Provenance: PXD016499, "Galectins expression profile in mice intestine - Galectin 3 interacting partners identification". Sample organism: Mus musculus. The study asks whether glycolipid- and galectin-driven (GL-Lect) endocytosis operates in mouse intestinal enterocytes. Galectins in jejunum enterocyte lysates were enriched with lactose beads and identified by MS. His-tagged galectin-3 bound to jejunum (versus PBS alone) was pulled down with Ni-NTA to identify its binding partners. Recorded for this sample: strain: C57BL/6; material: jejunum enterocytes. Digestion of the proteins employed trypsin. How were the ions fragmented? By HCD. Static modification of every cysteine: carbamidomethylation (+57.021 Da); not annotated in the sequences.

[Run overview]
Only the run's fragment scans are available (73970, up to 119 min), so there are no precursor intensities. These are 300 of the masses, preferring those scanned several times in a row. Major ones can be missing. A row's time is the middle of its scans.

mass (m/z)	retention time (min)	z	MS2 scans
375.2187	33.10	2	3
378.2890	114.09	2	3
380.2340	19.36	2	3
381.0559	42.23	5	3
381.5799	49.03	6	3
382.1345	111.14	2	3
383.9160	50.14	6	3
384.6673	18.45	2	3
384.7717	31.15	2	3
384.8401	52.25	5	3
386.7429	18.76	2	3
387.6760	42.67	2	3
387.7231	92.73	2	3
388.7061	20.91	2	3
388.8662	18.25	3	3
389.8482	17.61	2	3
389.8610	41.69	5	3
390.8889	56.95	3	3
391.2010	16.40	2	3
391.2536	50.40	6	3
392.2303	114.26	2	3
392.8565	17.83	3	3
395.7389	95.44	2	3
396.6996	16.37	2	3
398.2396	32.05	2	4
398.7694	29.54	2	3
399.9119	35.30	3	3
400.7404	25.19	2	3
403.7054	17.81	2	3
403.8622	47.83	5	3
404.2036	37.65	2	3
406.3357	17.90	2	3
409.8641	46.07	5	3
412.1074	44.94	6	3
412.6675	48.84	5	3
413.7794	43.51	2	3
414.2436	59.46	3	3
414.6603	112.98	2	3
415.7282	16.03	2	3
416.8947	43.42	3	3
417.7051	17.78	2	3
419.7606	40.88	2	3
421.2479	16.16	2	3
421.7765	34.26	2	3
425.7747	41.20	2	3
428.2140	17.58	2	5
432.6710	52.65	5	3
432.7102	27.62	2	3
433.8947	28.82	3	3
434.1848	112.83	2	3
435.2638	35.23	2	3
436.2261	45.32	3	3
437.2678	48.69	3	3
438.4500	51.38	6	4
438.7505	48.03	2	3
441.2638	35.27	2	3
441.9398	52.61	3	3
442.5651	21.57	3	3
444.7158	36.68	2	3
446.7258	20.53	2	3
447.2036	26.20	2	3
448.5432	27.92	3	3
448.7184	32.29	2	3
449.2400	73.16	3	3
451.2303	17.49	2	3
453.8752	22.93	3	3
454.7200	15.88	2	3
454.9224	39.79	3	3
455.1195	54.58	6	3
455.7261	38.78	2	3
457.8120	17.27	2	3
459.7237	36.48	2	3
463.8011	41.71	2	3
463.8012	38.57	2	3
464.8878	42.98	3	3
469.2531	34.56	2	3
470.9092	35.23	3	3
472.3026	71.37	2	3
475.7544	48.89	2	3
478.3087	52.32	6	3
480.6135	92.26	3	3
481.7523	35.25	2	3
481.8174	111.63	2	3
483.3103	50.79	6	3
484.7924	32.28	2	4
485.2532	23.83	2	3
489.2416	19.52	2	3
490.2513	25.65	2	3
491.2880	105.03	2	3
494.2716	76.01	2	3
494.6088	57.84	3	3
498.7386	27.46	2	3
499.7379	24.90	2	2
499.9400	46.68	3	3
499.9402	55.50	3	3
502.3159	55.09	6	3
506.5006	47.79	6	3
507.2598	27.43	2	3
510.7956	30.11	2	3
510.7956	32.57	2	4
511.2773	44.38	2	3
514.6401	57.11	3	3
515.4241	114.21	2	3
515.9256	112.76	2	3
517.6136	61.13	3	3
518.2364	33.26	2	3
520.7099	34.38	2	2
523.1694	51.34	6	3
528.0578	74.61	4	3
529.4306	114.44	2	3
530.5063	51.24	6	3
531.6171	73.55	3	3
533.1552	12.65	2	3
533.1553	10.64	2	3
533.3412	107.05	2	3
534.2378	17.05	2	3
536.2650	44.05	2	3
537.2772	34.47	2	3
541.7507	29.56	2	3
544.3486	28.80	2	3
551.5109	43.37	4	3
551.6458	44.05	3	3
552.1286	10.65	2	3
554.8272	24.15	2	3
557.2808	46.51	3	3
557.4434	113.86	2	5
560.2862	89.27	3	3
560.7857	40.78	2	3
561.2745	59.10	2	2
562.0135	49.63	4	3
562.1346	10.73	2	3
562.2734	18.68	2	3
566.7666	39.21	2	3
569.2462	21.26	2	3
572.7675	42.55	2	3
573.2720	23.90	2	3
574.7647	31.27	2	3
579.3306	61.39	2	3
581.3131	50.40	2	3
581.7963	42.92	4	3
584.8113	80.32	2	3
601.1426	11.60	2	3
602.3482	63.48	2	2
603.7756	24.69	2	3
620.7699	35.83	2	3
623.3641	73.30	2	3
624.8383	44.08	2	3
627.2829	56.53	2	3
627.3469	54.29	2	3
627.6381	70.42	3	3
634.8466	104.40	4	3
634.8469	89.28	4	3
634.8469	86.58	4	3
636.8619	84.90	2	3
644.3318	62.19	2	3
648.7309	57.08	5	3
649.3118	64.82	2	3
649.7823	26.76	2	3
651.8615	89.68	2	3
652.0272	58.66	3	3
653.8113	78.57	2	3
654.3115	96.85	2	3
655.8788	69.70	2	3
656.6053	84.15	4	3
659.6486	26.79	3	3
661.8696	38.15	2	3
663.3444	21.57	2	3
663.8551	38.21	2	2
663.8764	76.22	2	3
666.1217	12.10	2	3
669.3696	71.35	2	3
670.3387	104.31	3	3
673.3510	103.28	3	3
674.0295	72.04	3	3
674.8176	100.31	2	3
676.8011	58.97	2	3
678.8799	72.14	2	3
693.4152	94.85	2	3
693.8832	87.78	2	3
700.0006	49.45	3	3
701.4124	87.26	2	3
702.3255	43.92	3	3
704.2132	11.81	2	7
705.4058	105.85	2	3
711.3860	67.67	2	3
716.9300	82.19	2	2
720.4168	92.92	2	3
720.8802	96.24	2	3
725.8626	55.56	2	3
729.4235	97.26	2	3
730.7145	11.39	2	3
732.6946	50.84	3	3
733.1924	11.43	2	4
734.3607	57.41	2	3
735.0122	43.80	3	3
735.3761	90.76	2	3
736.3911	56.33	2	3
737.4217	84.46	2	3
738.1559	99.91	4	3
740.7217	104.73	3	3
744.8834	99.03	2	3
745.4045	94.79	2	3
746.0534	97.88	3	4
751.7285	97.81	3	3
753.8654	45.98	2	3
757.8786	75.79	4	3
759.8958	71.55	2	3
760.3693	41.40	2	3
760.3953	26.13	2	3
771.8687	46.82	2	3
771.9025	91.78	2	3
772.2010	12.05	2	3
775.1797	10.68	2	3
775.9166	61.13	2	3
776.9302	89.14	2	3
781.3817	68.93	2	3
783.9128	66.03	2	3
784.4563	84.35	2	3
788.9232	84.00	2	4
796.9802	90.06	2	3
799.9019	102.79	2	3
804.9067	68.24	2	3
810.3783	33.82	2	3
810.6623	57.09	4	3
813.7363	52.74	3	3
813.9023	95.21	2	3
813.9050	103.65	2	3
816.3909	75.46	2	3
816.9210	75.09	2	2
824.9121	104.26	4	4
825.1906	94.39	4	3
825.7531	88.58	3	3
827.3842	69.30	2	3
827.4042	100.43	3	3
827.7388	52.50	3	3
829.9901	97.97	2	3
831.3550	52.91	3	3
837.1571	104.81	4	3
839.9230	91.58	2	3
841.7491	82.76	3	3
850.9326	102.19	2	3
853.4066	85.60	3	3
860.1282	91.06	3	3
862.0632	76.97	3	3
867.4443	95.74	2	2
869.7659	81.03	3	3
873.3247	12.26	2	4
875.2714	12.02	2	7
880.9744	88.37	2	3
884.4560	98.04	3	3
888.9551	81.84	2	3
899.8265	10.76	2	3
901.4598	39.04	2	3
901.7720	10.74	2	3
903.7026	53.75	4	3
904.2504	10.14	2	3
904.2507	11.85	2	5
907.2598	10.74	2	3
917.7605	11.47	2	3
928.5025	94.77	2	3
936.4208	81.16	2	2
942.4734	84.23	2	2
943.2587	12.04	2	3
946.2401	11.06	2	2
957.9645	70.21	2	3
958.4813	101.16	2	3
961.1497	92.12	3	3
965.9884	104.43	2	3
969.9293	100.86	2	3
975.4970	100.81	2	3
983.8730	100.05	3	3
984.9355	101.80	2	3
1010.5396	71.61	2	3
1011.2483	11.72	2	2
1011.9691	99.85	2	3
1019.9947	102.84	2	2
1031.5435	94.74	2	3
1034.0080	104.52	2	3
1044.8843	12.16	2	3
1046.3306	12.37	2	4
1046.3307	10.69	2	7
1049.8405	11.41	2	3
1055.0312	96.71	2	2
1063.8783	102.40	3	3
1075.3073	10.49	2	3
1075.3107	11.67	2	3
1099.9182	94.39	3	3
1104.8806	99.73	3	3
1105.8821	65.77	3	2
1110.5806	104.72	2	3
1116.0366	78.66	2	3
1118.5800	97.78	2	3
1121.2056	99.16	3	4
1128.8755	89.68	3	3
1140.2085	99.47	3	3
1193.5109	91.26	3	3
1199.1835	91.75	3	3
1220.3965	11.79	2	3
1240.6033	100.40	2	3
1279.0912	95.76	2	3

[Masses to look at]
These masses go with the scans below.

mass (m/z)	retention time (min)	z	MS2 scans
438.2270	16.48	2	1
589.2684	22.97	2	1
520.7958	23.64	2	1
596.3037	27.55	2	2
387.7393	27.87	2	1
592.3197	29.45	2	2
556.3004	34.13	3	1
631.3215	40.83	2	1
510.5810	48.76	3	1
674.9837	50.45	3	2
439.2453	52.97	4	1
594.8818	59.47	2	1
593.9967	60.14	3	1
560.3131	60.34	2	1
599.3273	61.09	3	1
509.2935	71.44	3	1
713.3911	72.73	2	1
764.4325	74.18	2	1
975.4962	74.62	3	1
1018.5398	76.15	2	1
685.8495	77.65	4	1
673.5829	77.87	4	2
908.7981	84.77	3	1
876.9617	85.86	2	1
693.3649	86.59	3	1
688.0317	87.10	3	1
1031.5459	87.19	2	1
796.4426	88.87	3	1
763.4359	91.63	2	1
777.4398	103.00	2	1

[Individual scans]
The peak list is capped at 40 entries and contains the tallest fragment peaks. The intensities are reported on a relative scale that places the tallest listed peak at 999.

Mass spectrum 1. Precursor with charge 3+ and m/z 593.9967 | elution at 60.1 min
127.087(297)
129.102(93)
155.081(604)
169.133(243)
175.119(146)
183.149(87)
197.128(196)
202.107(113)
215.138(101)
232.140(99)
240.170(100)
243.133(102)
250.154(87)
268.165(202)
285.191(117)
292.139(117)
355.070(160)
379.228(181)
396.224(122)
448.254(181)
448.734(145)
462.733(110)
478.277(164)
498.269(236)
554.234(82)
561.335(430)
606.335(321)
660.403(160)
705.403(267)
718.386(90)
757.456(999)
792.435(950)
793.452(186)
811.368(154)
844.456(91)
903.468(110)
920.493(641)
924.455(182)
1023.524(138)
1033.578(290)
What each peak is:
- y1 +R, 175.119
- y4 +VSS, 448.254
- y5 +L, 561.335
- y6 +V, 660.403
- y7 +P, 757.456
- y7(2+), 379.228
- b2 +[Delta:H(2)C(2)]-AG, 155.081
- b3 +H, 292.139
- b5 +FD, 554.234
- b7 +KE, 811.368
- b8 +I, 924.455
- b8(2+), 462.733
- b9 +V, 1023.524
- a2, 127.087
- VP-28 internal, 169.133
- VP internal, 197.128
- EI-28 internal, 215.138
- EI internal, 243.133
Potential peptides:
  [Delta:H(2)C(2)]-AGHFDKEIVPVLVSSR [fair, 80%]
  another sequence or form [speculative, 20%]

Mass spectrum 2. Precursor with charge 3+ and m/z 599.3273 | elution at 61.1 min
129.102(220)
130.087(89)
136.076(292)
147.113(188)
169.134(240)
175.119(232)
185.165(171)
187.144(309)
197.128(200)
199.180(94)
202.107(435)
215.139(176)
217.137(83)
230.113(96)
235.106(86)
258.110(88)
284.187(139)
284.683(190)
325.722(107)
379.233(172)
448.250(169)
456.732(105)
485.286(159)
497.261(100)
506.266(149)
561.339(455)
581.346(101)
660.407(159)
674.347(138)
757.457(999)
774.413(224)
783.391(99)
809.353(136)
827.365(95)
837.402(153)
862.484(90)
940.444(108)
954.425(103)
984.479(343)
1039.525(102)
What each peak is:
- y1 +R, 175.119
- y4 +VSS, 448.250
- y5 +L, 561.339
- y6 +V, 660.407
- y7 +P, 757.457
- y7(2+), 379.233
- b7, 827.365
- b8 +I, 940.444
- b9 +V, 1039.525
- b7-18, 809.353
Potential peptides:
  [Acetyl]-AGHFDKEIVPVLVSSR [speculative, 30%]
  another sequence or form [fair, 70%]

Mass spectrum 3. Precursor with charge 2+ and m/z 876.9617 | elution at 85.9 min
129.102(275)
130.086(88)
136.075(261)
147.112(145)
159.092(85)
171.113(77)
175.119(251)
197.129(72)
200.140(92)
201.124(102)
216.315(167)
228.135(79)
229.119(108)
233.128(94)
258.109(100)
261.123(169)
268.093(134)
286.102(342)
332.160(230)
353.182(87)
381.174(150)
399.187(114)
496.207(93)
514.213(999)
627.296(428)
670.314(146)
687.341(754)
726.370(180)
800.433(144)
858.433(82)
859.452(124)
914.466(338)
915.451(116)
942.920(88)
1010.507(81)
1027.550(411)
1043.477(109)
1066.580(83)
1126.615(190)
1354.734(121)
What each peak is:
- y1 +K, 147.112
- y6, 687.341
- y7 +L, 800.433
- y8 +N, 914.466
- y9 +I, 1027.550
- y10 +V, 1126.615
- y12 +DL, 1354.734
- b3 +[Delta:H(2)C(2)]-DGS, 286.102
- b4 +I, 399.187
- b5 +D, 514.213
- b6 +L, 627.296
- b7 +V, 726.370
- b10 +INL, 1066.580
- y1-18, 129.102
- y1-17, 130.086
- y6-17, 670.314
- b3-18, 268.093
- b4-18, 381.174
- b5-18, 496.207
- a3, 258.109
- IN-28 internal, 200.140
- SI internal, 201.124
- IN internal, 228.135
- ID internal, 229.119
Potential peptides:
  [Delta:H(2)C(2)]-DGSIDLVINLPNNNTK [good, 85%]
  another sequence or form [speculative, 15%]

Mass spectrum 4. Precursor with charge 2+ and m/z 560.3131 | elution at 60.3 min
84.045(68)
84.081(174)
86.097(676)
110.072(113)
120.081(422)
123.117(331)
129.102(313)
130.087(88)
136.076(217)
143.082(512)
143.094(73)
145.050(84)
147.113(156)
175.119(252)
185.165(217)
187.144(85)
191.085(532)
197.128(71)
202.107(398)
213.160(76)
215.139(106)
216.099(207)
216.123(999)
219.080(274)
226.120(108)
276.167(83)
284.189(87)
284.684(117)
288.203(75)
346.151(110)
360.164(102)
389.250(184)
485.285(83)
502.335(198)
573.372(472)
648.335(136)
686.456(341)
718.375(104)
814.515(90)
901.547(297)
What each peak is:
- y1 +R, 175.119
- y2 +T, 276.167
- y3 +L, 389.250
- y4 +I, 502.335
- y5 +A, 573.372
- y6 +L, 686.456
- y7 +Q, 814.515
- y8 +S, 901.547
- b2 +SM, 219.080
- a2, 191.085
- Imm-Q-17, 84.045
- Imm-L/I, 86.097
Potential peptides:
  SMSQLAILTR [firm, 99%]

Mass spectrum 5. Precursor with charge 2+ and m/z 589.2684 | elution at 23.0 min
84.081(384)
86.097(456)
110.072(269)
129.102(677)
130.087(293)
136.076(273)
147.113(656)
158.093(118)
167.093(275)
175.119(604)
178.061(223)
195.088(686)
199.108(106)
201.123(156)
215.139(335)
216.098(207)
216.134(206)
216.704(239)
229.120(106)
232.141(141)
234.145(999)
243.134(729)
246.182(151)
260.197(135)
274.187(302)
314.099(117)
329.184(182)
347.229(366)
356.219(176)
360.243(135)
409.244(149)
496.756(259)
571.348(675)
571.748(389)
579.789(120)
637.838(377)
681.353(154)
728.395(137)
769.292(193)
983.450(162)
What each peak is:
- y1 +K, 147.113
- y2 +V, 246.182
- y3 +Y, 409.244
- y8, 983.450
- b2 +GH, 195.088
- b7, 769.292
- y1-18, 129.102
- y1-17, 130.087
- a2, 167.093
- Imm-K-17, 84.081
- Imm-H, 110.072
- Imm-Y, 136.076
Potential peptides:
  GHGECVEYVK [good, 90%]

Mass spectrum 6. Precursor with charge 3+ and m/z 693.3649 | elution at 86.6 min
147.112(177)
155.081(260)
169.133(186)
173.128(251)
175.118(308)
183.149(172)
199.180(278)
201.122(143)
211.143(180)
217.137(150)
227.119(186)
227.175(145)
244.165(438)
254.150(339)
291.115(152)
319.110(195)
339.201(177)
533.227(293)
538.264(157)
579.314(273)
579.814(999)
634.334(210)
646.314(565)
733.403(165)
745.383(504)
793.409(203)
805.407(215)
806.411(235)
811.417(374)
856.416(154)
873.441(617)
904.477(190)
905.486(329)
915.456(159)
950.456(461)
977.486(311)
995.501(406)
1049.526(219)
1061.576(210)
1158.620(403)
What each peak is: no assignments
Potential peptides: no reliable match

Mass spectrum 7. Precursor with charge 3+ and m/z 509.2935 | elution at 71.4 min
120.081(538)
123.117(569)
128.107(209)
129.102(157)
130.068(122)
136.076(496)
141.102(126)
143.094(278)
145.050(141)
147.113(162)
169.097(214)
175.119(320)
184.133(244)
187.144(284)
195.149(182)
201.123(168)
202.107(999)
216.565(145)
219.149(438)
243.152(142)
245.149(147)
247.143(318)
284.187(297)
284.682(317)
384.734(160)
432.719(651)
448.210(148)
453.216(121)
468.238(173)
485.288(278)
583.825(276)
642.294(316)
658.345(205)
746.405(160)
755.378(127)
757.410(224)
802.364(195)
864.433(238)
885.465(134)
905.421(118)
What each peak is:
- y1 +R, 175.119
- y5, 658.345
- y6 +V, 757.410
- y7 +Q, 885.465
- y10(2+) +PAL, 583.825
- b2 +FV, 247.143
- a2, 219.149
- Imm-F, 120.081
Potential peptides:
  FVIPALQVAHFQR [firm, 99%]

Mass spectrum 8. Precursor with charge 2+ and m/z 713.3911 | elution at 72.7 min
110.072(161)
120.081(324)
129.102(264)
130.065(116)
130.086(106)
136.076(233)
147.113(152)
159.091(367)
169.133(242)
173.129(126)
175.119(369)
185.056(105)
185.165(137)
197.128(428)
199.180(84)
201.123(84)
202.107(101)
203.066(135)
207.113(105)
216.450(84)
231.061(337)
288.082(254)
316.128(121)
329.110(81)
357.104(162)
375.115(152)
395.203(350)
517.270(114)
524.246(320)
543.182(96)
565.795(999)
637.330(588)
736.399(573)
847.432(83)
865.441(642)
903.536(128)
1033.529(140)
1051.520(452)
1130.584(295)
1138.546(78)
What each peak is:
- y1 +R, 175.119
- y9, 1033.529
- y9(2+), 517.270
- y10 +P, 1130.584
- y10(2+), 565.795
- b2 +VP, 197.128
- a2, 169.133
- Imm-F, 120.081
Potential peptides:
  VPVPPSVAFELDR [good, 90%]
Likely co-fragmented peptide: DDGSWEVIEGYR, charge 2, m/z 713.32; its peaks: b2 231.061, b3 288.082, b4 375.115, y3 395.203, y4 524.246, y5 637.330, y6 736.399, y7 865.441, y8 1051.520, y9 1138.546

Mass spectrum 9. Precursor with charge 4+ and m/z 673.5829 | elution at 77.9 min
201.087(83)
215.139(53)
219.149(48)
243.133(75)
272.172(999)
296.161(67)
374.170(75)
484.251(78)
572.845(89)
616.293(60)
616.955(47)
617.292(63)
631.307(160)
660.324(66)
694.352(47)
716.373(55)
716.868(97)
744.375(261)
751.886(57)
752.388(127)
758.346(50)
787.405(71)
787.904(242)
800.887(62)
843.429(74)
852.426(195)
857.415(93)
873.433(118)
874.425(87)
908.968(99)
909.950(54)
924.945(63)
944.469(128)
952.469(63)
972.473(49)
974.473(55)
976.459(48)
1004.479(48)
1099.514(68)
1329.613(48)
What each peak is:
- y2 +PR, 272.172
- y4 +PD, 484.251
- y6 +PY, 744.375
- y7 +V, 843.429
- y8 +E, 972.473
- y13(2+), 800.887
- y14(2+) +F, 874.425
- y15(2+) +A, 909.950
- b5, 631.307
- b7 +LE, 873.433
- b8 +A, 944.469
- b15(2+), 924.945
- b15(3+), 616.955
- b16(2+) +V, 974.473
- y11-17(2+), 660.324
- EA internal, 201.087
- EL-28 internal, 215.139
- EL internal, 243.133
- EPF internal, 374.170
- PFELE internal, 616.293
- b15(3+) M+1, 617.292
Potential peptides:
  KEPFELEAFYTNLHEVPYPDPR [good, 90%]

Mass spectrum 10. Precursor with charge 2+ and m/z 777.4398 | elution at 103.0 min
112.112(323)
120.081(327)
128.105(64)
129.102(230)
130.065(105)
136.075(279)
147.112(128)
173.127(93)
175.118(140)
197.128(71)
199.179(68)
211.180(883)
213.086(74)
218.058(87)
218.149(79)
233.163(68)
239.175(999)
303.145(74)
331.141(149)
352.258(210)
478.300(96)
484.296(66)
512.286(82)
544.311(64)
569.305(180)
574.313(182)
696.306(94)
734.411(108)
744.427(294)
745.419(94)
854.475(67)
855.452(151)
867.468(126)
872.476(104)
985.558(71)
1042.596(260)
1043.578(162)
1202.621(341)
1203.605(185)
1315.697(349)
What each peak is:
- y1 +K, 147.112
- y2 +A, 218.149
- y6, 574.313
- y8 +GL, 744.427
- y9 +Q, 872.476
- y10 +L, 985.558
- y11 +G, 1042.596
- y12 +C, 1202.621
- y13 +L, 1315.697
- b2 +[Delta:H(2)C(2)]-VL, 239.175
- b3 +L, 352.258
- b4 +C, 512.286
- b5 +G, 569.305
- b8 +LQG, 867.468
- y1-18, 129.102
- y9-18, 854.475
- y9-17, 855.452
- a2, 211.180
- a4, 484.296
- CG internal, 218.058
- LCG internal, 331.141
Potential peptides:
  [Delta:H(2)C(2)]-VLLCGLQGLGAEVAK [good, 85%]
  another sequence or form [speculative, 15%]

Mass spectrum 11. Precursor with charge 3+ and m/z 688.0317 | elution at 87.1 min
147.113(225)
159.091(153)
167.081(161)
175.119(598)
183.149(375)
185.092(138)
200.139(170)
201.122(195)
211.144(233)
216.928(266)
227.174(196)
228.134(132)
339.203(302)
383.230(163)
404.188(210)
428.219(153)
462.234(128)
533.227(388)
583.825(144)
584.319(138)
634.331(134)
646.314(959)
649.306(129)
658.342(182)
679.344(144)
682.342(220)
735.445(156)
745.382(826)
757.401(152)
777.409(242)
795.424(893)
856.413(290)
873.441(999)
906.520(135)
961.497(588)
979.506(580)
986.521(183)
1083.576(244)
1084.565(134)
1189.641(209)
What each peak is:
- y1 +R, 175.119
- y3 +ND, 404.188
- y4 +E, 533.227
- y5 +I, 646.314
- y6 +V, 745.382
- y7 +Q, 873.441
- y8 +I, 986.521
- y9 +P, 1083.576
- y11(2+) +PS, 634.331
- b3 +[Delta:H(2)C(2)]-KLD, 383.230
- b6 +PDS, 682.342
- b7 +I, 795.424
- b9 +PS, 979.506
- b11 +PI, 1189.641
- y7-17, 856.413
- y7-18(2+), 428.219
- b7-18, 777.409
- b9-18, 961.497
- PS-18 internal, 167.081
- IP-28 internal, 183.149
- PS internal, 185.092
- QV-28 internal, 200.139
- SI internal, 201.122
- IP internal, 211.144
- QV internal, 228.134
- PIQ internal, 339.203
Potential peptides:
  [Delta:H(2)C(2)]-KLDPDSIPSPIQVIENDR [fair, 70%]
  another sequence or form [speculative, 30%]

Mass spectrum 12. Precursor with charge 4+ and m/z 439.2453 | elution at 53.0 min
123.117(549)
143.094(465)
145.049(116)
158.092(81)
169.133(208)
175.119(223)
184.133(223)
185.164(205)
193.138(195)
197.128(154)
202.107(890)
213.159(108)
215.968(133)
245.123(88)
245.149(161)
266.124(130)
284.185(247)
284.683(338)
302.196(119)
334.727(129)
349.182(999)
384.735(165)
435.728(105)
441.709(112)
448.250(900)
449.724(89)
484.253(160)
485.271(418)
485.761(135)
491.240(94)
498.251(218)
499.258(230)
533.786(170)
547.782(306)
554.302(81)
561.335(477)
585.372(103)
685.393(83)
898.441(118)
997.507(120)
What each peak is:
- y1 +R, 175.119
- y3 +SS, 349.182
- y4 +V, 448.250
- y5 +L, 561.335
- b3 +AGH, 266.124
- b8, 898.441
- b8(2+), 449.724
- b9 +V, 997.507
- b9(2+), 499.258
- b10(2+) +P, 547.782
- y1-17, 158.092
- y2-17, 245.123
Potential peptides:
  AGHFDKEIVPVLVSSR [firm, 99%]

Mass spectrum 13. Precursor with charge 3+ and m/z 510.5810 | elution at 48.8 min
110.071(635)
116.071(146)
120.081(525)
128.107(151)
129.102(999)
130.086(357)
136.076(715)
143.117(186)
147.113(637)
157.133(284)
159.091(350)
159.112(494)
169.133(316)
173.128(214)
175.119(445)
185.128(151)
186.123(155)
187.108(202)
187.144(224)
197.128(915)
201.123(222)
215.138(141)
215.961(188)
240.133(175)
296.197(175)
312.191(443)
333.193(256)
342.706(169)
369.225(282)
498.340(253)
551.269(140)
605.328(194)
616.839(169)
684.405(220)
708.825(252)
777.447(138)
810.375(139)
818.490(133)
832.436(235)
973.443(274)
What each peak is:
- y1 +K, 147.113
- y2 +W, 333.193
- y6, 810.375
- y7 +Y, 973.443
- y8(2+) +K, 551.269
- y11(2+) +ADE, 708.825
- b2 +IA, 185.128
- y1-18, 129.102
- y1-17, 130.086
- a2, 157.133
- Imm-F, 120.081
- Imm-Y, 136.076
- Imm-W, 159.091
Potential peptides:
  IADEKYNDTFWK [firm, 99%]

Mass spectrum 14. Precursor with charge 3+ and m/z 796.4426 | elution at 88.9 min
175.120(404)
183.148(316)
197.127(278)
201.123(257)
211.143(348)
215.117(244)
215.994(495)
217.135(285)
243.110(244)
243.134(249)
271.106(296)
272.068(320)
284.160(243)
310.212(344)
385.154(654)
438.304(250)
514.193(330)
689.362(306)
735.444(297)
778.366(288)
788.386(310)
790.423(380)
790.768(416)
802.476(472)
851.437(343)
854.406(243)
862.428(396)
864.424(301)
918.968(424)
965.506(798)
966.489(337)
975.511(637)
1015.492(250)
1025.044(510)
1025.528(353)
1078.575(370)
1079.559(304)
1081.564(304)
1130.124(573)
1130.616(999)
What each peak is:
- y1 +R, 175.120
- y7, 802.476
- y16(2+), 862.428
- y17(2+) +I, 918.968
- y18(2+) +I, 975.511
- y19(2+) +V, 1025.044
- y21(2+) +PL, 1130.124
- b4, 438.304
- b4-17(2+), 211.143
- parent-17(3+), 790.768
- PLV internal, 310.212
- y21(2+) M+1, 1130.616
Potential peptides:
  KPLVIIAEDVDGEALSTLVLNR with a sodium ion in place of a proton (+21.982 Da); the site is not settled [tentative, 40%]
  another sequence or form [tentative, 60%]

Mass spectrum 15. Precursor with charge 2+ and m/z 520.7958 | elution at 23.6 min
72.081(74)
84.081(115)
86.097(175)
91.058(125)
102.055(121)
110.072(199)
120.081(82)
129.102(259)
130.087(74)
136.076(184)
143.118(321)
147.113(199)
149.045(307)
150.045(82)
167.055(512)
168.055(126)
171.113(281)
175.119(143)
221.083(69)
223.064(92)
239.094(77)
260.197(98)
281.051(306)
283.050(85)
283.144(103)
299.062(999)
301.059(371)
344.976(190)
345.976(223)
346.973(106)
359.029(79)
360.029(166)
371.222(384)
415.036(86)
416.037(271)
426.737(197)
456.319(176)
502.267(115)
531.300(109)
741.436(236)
What each peak is:
- y1 +R, 175.119
- y4 +KNN, 531.300
- y6 +PL, 741.436
- y6(2+), 371.222
- b2 +GL, 171.113
- y7-18(2+), 426.737
- a2, 143.118
- Imm-K-17, 84.081
- Imm-L/I, 86.097
- Imm-E, 102.055
Potential peptides:
  GLEPLKNNR [firm, 98%]

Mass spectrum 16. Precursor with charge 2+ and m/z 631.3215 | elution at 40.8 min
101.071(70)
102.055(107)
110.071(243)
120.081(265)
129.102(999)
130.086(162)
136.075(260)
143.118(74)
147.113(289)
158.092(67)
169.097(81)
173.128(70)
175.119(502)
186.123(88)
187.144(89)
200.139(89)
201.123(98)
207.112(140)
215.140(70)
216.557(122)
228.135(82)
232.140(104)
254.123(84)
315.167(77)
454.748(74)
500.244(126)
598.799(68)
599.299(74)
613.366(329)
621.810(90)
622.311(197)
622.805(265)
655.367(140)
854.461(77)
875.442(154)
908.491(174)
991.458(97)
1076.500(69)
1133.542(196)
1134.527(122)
What each peak is:
- y1 +R, 175.119
- y5, 655.367
- y7 +GY, 875.442
- y9 +SN, 1076.500
- y10 +G, 1133.542
- b2 +KG, 186.123
- y1-17, 158.092
- b2-17, 169.097
- parent-18(2+), 622.311
- parent-17(2+), 622.805
- Imm-F, 120.081
- Imm-Y, 136.075
Potential peptides:
  KGSNGYGFYLR [firm, 99%]

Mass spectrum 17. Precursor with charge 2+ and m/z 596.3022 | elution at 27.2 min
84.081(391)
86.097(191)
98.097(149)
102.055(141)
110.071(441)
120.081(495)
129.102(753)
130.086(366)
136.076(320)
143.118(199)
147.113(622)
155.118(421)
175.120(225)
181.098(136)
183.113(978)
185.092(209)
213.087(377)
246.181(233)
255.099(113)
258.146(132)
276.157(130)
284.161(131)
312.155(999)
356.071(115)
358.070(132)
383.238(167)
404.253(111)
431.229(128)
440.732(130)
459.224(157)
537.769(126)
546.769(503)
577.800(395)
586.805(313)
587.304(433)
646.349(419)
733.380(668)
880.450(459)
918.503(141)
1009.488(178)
What each peak is:
- y1 +K, 147.113
- y2 +E, 276.157
- y3 +K, 404.253
- y6 +GAN, 646.349
- y7 +S, 733.380
- y8 +F, 880.450
- y8(2+), 440.732
- y9 +E, 1009.488
- b2 +[Delta:H(2)C(2)]-VG, 183.113
- b3 +E, 312.155
- b4 +F, 459.224
- y1-18, 129.102
- y1-17, 130.086
- y2-18, 258.146
- a1, 98.097
- a2, 155.118
- a3, 284.161
- a4, 431.229
- parent-18(2+), 587.304
- Imm-K-17, 84.081
- Imm-E, 102.055
- Imm-F, 120.081
Potential peptides:
  [Delta:H(2)C(2)]-VGEFSGANKEK [tentative, 60%]
  another sequence or form [tentative, 40%]

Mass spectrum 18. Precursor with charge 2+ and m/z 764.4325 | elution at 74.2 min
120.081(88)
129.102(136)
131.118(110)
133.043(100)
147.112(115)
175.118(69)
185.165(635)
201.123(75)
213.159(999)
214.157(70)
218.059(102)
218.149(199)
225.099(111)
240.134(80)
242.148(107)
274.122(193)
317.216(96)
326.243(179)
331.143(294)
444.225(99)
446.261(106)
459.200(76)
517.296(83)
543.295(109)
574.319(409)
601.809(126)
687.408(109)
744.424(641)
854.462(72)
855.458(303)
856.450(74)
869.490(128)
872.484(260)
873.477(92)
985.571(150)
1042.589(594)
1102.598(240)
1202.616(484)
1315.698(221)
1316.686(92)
Relative to scan 10, the neutral mass is about 26.01 Da lighter. Recurring here: that scan's y2, y6, y8, y9, y10, y11, y12 and y13. Shifted by that mass: that scan's b2 to 213.159, b3 to 326.243, b5 to 543.295.
What each peak is:
- y1 +K, 147.112
- y2 +A, 218.149
- y3 +V, 317.216
- y4 +E, 446.261
- y5 +A, 517.296
- y6 +G, 574.319
- y7 +L, 687.408
- y8 +G, 744.424
- y9 +Q, 872.484
- y10 +L, 985.571
- y11 +G, 1042.589
- y12 +C, 1202.616
- y12(2+), 601.809
- y13 +L, 1315.698
- b2 +VL, 213.159
- b3 +L, 326.243
- b5 +CG, 543.295
- y1-18, 129.102
- y2-17, 201.123
- y9-18, 854.462
- y9-17, 855.458
- a2, 185.165
- CG internal, 218.059
- LQ internal, 242.148
- LC internal, 274.122
- LCG internal, 331.143
- LLCG internal, 444.225
- CGLQ internal, 459.200
- Imm-C(cam), 133.043
Potential peptides:
  VLLCGLQGLGAEVAK [firm, 99%]

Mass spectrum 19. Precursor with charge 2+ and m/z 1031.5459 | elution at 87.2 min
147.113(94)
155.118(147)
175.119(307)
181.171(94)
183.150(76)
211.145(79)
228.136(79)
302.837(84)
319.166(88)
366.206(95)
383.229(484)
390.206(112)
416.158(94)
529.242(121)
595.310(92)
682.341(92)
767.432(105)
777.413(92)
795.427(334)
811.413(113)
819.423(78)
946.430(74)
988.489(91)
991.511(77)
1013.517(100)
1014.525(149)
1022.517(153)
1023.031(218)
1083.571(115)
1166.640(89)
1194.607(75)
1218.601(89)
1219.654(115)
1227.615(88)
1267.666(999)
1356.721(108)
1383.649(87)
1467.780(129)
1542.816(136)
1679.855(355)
What each peak is:
- y1 +R, 175.119
- y9, 1083.571
- y11 +PS, 1267.666
- y13 +SI, 1467.780
- y15 +PD, 1679.855
- b1 +[Delta:H(2)C(2)]-K, 155.118
- b3 +LD, 383.229
- b5 +PD, 595.310
- b6 +S, 682.341
- b7 +I, 795.427
- b3-17, 366.206
- b7-18, 777.413
- a7, 767.432
- parent-17(2+), 1023.031
- IP-28 internal, 183.150
- IP internal, 211.145
- QV internal, 228.136
Potential peptides:
  [Delta:H(2)C(2)]-KLDPDSIPSPIQVIENDR [tentative, 40%]
  another sequence or form [tentative, 60%]

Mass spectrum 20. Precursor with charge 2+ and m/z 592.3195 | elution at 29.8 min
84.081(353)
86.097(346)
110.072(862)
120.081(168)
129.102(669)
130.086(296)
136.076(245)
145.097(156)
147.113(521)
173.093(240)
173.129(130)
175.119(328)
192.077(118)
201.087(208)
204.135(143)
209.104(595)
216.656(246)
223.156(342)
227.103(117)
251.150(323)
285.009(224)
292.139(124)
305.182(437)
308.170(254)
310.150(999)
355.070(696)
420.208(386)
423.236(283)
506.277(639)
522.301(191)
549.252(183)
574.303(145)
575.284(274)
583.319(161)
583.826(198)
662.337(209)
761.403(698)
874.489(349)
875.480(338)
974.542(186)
What each peak is:
- y1 +K, 147.113
- y3 +GT, 305.182
- y4 +D, 420.208
- y5 +E, 549.252
- y6 +L, 662.337
- y7 +V, 761.403
- y8 +I, 874.489
- y9(2+) +H, 506.277
- b2 +TA, 173.093
- b3 +H, 310.150
- b4 +I, 423.236
- b5 +V, 522.301
- y1-18, 129.102
- y1-17, 130.086
- b3-18, 292.139
- a2, 145.097
- parent-18(2+), 583.319
- AH internal, 209.104
- HI-28 internal, 223.156
- HI internal, 251.150
- Imm-K-17, 84.081
- Imm-L/I, 86.097
- Imm-H, 110.072
- parent-18(2+) M+1, 583.826
Potential peptides:
  TAHIVLEDGTK [firm, 99%]

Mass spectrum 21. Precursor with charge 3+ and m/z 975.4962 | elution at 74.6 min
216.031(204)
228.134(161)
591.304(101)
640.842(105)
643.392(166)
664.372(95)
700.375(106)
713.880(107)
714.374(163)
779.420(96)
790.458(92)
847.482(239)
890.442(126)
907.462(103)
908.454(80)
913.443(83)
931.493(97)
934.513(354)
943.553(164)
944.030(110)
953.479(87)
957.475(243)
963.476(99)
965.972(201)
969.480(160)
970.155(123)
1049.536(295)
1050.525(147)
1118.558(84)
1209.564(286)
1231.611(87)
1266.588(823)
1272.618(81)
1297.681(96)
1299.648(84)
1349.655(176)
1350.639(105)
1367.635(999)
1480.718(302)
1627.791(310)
What each peak is:
- y6, 643.392
- y7 +F, 790.458
- y8 +G, 847.482
- y9 +S, 934.513
- y10 +D, 1049.536
- y11 +C, 1209.564
- y12 +G, 1266.588
- y13 +T, 1367.635
- y14 +I, 1480.718
- y15 +F, 1627.791
- y23(2+), 1299.648
- b2 +QV, 228.134
- b6, 664.372
- b8 +QD, 907.462
- b11 +KYV, 1297.681
- b13(2+) +FI, 779.420
- b8-17, 890.442
- b10-17(2+), 591.304
- b11-17(2+), 640.842
- b12-18(2+), 713.880
- b12-17(2+), 714.374
- parent-18(3+), 969.480
Potential peptides:
  QVVSHLQDKYVFITGCDSGFGNLLAR [firm, 99%]

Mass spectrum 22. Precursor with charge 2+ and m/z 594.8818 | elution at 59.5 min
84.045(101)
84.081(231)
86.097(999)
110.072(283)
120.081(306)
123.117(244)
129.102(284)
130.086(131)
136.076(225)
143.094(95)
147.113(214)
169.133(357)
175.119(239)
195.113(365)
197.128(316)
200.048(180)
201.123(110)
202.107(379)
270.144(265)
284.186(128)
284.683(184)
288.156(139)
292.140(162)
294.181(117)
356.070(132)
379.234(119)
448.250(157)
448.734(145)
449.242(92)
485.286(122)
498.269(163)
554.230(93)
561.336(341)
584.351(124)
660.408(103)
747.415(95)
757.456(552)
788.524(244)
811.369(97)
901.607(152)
What each peak is:
- y1 +K, 147.113
- y7, 788.524
- y8 +I, 901.607
- b3 +SSI, 288.156
- y1-18, 129.102
- y1-17, 130.086
- b3-18, 270.144
- Imm-K-17, 84.081
- Imm-L/I, 86.097
Potential peptides:
  SSIISSILLKK [good, 90%]

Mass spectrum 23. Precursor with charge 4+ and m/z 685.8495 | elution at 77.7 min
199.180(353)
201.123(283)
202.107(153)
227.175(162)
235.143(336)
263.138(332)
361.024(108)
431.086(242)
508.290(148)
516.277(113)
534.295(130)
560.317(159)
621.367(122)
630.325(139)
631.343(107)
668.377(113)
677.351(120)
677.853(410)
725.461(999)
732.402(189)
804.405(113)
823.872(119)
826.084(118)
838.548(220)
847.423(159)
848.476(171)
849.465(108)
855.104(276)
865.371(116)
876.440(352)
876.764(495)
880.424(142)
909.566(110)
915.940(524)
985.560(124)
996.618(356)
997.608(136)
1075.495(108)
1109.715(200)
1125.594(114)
What each peak is:
- y4, 508.290
- y5 +L, 621.367
- y8 +HNL, 985.560
- y20(3+), 804.405
- y21(3+) +E, 847.423
- y22(3+) +S, 876.440
- b2 +IS, 201.123
- b9, 1075.495
Potential peptides:
  ISETEFRDPIYSIGM[Oxidation]HNLLAYVR [good, 90%]

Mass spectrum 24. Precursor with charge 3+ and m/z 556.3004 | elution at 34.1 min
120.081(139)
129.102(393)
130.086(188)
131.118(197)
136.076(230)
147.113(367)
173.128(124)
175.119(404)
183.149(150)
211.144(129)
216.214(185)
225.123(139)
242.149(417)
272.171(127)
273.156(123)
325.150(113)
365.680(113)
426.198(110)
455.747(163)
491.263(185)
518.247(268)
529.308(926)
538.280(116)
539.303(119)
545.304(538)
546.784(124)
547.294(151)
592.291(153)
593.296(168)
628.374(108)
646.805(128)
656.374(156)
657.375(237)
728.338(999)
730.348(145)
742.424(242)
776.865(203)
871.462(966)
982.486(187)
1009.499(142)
What each peak is:
- y1 +R, 175.119
- y5, 545.304
- y5(2+), 273.156
- b10, 1009.499
Potential peptides:
  TPSRPQAEAALPTTAR [fair, 65%]
  another sequence or form [speculative, 35%]

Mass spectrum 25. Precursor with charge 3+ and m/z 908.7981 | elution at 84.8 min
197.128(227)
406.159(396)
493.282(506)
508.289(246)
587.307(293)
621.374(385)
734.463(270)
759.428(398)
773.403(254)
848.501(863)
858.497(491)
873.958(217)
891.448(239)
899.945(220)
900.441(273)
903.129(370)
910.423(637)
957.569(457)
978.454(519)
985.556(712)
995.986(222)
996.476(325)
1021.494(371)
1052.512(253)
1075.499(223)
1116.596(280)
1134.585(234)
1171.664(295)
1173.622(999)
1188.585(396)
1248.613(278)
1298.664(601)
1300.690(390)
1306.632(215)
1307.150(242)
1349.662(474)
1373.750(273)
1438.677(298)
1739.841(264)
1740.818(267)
Relative to scan 23, the neutral mass is about 16.00 Da lighter. Recurring here: that scan's b9, y4, y5 and y8.
What each peak is:
- y4, 508.289
- y5 +L, 621.374
- y6 +L, 734.463
- y7 +N, 848.501
- y8 +H, 985.556
- y8(2+), 493.282
- y9 +M, 1116.596
- y10 +G, 1173.622
- y10(2+), 587.307
- y12 +SI, 1373.750
- y15(2+) +PIY, 873.958
- b8, 978.454
- b9 +P, 1075.499
- b10 +I, 1188.585
- b12 +YS, 1438.677
- b15 +IGM, 1739.841
- b17(2+) +HN, 995.986
- b18(2+) +L, 1052.512
- parent-17(3+), 903.129
Potential peptides:
  ISETEFRDPIYSIGMHNLLAYVR [firm, 99%]

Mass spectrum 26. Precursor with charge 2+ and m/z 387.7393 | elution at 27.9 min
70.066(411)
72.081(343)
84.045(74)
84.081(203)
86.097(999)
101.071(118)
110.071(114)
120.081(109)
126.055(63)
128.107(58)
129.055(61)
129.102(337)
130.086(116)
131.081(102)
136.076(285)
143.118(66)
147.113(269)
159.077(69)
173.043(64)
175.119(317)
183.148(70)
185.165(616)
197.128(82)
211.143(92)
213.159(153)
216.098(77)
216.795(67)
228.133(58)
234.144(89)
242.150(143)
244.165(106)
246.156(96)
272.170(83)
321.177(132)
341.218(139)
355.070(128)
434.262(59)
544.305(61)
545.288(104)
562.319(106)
What each peak is:
- y1 +K, 147.113
- y2 +S, 234.144
- y3 +S, 321.177
- y4 +L, 434.262
- y5 +Q, 562.319
- b2 +LV, 213.159
- b3 +Q, 341.218
- y1-18, 129.102
- y1-17, 130.086
- y5-18, 544.305
- y5-17, 545.288
- a2, 185.165
- VQ internal, 228.133
- QL internal, 242.150
- Imm-V, 72.081
- Imm-Q-17, 84.045
- Imm-K-17, 84.081
- Imm-L/I, 86.097
- Imm-Q, 101.071
Potential peptides:
  LVQLSSK [firm, 99%]

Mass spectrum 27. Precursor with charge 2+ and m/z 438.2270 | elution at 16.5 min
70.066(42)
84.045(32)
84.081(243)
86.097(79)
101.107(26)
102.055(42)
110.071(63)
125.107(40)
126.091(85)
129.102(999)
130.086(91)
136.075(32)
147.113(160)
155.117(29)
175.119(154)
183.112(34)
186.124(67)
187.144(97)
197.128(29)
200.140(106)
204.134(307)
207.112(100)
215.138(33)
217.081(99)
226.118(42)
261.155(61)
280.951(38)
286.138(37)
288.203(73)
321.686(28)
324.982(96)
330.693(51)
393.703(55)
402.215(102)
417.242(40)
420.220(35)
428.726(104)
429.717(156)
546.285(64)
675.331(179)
What each peak is:
- y1 +R, 175.119
- y2 +I, 288.203
- y3 +E, 417.242
- y4 +E, 546.285
- y5 +E, 675.331
- b2-18, 183.112
- parent-17(2+), 429.717
- Imm-E-18, 84.045
- Imm-L/I, 86.097
- Imm-E, 102.055
Potential peptides:
  LSEEEIR [speculative, 35%]
  K[Acetyl]DISENK [speculative, 15%]
  [Acetyl]-KDISENK [speculative, 10%]
  another sequence or form [tentative, 40%]

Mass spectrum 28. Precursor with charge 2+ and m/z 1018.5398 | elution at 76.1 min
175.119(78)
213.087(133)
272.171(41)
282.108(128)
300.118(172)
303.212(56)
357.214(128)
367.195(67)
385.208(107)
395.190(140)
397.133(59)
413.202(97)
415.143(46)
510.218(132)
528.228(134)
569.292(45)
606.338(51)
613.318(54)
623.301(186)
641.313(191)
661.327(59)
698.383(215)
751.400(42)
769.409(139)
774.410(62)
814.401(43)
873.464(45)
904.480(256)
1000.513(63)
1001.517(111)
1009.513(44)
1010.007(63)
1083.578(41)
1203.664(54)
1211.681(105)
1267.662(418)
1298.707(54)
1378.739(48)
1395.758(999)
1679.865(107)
What each peak is: no assignments
Potential peptides: unassigned

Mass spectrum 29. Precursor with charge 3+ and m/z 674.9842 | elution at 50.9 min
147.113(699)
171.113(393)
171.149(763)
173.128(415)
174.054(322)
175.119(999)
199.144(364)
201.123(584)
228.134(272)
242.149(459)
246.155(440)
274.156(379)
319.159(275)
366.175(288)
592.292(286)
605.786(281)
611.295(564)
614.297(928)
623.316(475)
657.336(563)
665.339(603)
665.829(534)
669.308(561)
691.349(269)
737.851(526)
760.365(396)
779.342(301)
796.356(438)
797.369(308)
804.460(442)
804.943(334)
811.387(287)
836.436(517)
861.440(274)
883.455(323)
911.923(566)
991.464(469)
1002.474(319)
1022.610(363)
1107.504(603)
What each peak is:
- y1 +R, 175.119
- y2 +A, 246.155
- y5 +TFE, 623.316
- y6 +H, 760.365
- y8 +NQ, 1002.474
- y10(2+) +PQ, 614.297
- b6, 796.356
- y10-17(2+), 605.786
- b6-17, 779.342
- a2, 274.156
- parent-17(3+), 669.308
- HLD internal, 366.175
Potential peptides:
  [Delta:H(2)C(2)]-QFEHLDPQNQHTFEAR [speculative, 30%]
  another sequence or form [fair, 70%]

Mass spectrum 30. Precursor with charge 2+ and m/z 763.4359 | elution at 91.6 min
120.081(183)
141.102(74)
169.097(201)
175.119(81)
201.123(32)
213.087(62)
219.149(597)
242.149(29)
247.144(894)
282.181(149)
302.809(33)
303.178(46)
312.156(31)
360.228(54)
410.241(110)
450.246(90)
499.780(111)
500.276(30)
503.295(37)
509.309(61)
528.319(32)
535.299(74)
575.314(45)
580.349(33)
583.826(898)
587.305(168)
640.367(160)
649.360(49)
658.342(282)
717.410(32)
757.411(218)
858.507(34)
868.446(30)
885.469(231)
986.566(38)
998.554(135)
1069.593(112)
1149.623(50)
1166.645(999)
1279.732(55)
Same neutral mass as scan 7, in a different charge state, but 20 min later. Recurring here: scan 7's b2, y1, y5, y6, y7 and y10(2+).
What each peak is:
- y1 +R, 175.119
- y2 +Q, 303.178
- y3 +F, 450.246
- y4 +H, 587.305
- y5 +A, 658.342
- y6 +V, 757.411
- y7 +Q, 885.469
- y8 +L, 998.554
- y8(2+), 499.780
- y9 +A, 1069.593
- y9(2+), 535.299
- y10 +P, 1166.645
- y10(2+), 583.826
- y11 +I, 1279.732
- y11(2+), 640.367
- b2 +FV, 247.144
- b3 +I, 360.228
- b5 +PA, 528.319
- y7-17, 868.446
- y10-17, 1149.623
- y10-17(2+), 575.314
- a2, 219.149
- PA-28 internal, 141.102
- PA internal, 169.097
- LQ internal, 242.149
- IPA internal, 282.181
- PALQ internal, 410.241
- PALQV internal, 509.309
- PALQVA internal, 580.349
- Imm-F, 120.081
Potential peptides:
  FVIPALQVAHFQR [firm, 99%]

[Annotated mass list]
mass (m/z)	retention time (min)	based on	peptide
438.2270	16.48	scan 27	LSEEEIR (only a guess)
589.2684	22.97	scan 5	GHGECVEYVK
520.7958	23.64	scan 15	GLEPLKNNR
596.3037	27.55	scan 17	[Delta:H(2)C(2)]-VGEFSGANKEK (uncertain)
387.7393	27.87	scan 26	LVQLSSK
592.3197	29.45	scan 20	TAHIVLEDGTK
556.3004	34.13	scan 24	TPSRPQAEAALPTTAR (uncertain)
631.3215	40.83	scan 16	KGSNGYGFYLR
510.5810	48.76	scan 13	IADEKYNDTFWK
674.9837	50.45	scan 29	[Delta:H(2)C(2)]-QFEHLDPQNQHTFEAR (only a guess)
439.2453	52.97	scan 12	AGHFDKEIVPVLVSSR
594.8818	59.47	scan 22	SSIISSILLKK
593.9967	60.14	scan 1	[Delta:H(2)C(2)]-AGHFDKEIVPVLVSSR (uncertain)
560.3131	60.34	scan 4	SMSQLAILTR
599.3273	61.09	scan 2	[Acetyl]-AGHFDKEIVPVLVSSR (only a guess)
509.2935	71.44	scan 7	FVIPALQVAHFQR
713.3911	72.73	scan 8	VPVPPSVAFELDR
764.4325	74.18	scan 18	VLLCGLQGLGAEVAK
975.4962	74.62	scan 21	QVVSHLQDKYVFITGCDSGFGNLLAR
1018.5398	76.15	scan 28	unknown
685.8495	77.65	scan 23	ISETEFRDPIYSIGM[Oxidation]HNLLAYVR
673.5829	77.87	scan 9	KEPFELEAFYTNLHEVPYPDPR
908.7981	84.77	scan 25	ISETEFRDPIYSIGMHNLLAYVR
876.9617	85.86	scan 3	[Delta:H(2)C(2)]-DGSIDLVINLPNNNTK
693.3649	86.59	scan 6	unknown
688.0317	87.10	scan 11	[Delta:H(2)C(2)]-KLDPDSIPSPIQVIENDR (uncertain)
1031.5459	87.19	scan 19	[Delta:H(2)C(2)]-KLDPDSIPSPIQVIENDR (only a guess)
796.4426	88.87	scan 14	KPLVIIAEDVDGEALSTLVLNR plus a sodium ion in place of a proton (+21.982 Da), site not determined (only a guess)
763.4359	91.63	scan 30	FVIPALQVAHFQR
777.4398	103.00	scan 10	[Delta:H(2)C(2)]-VLLCGLQGLGAEVAK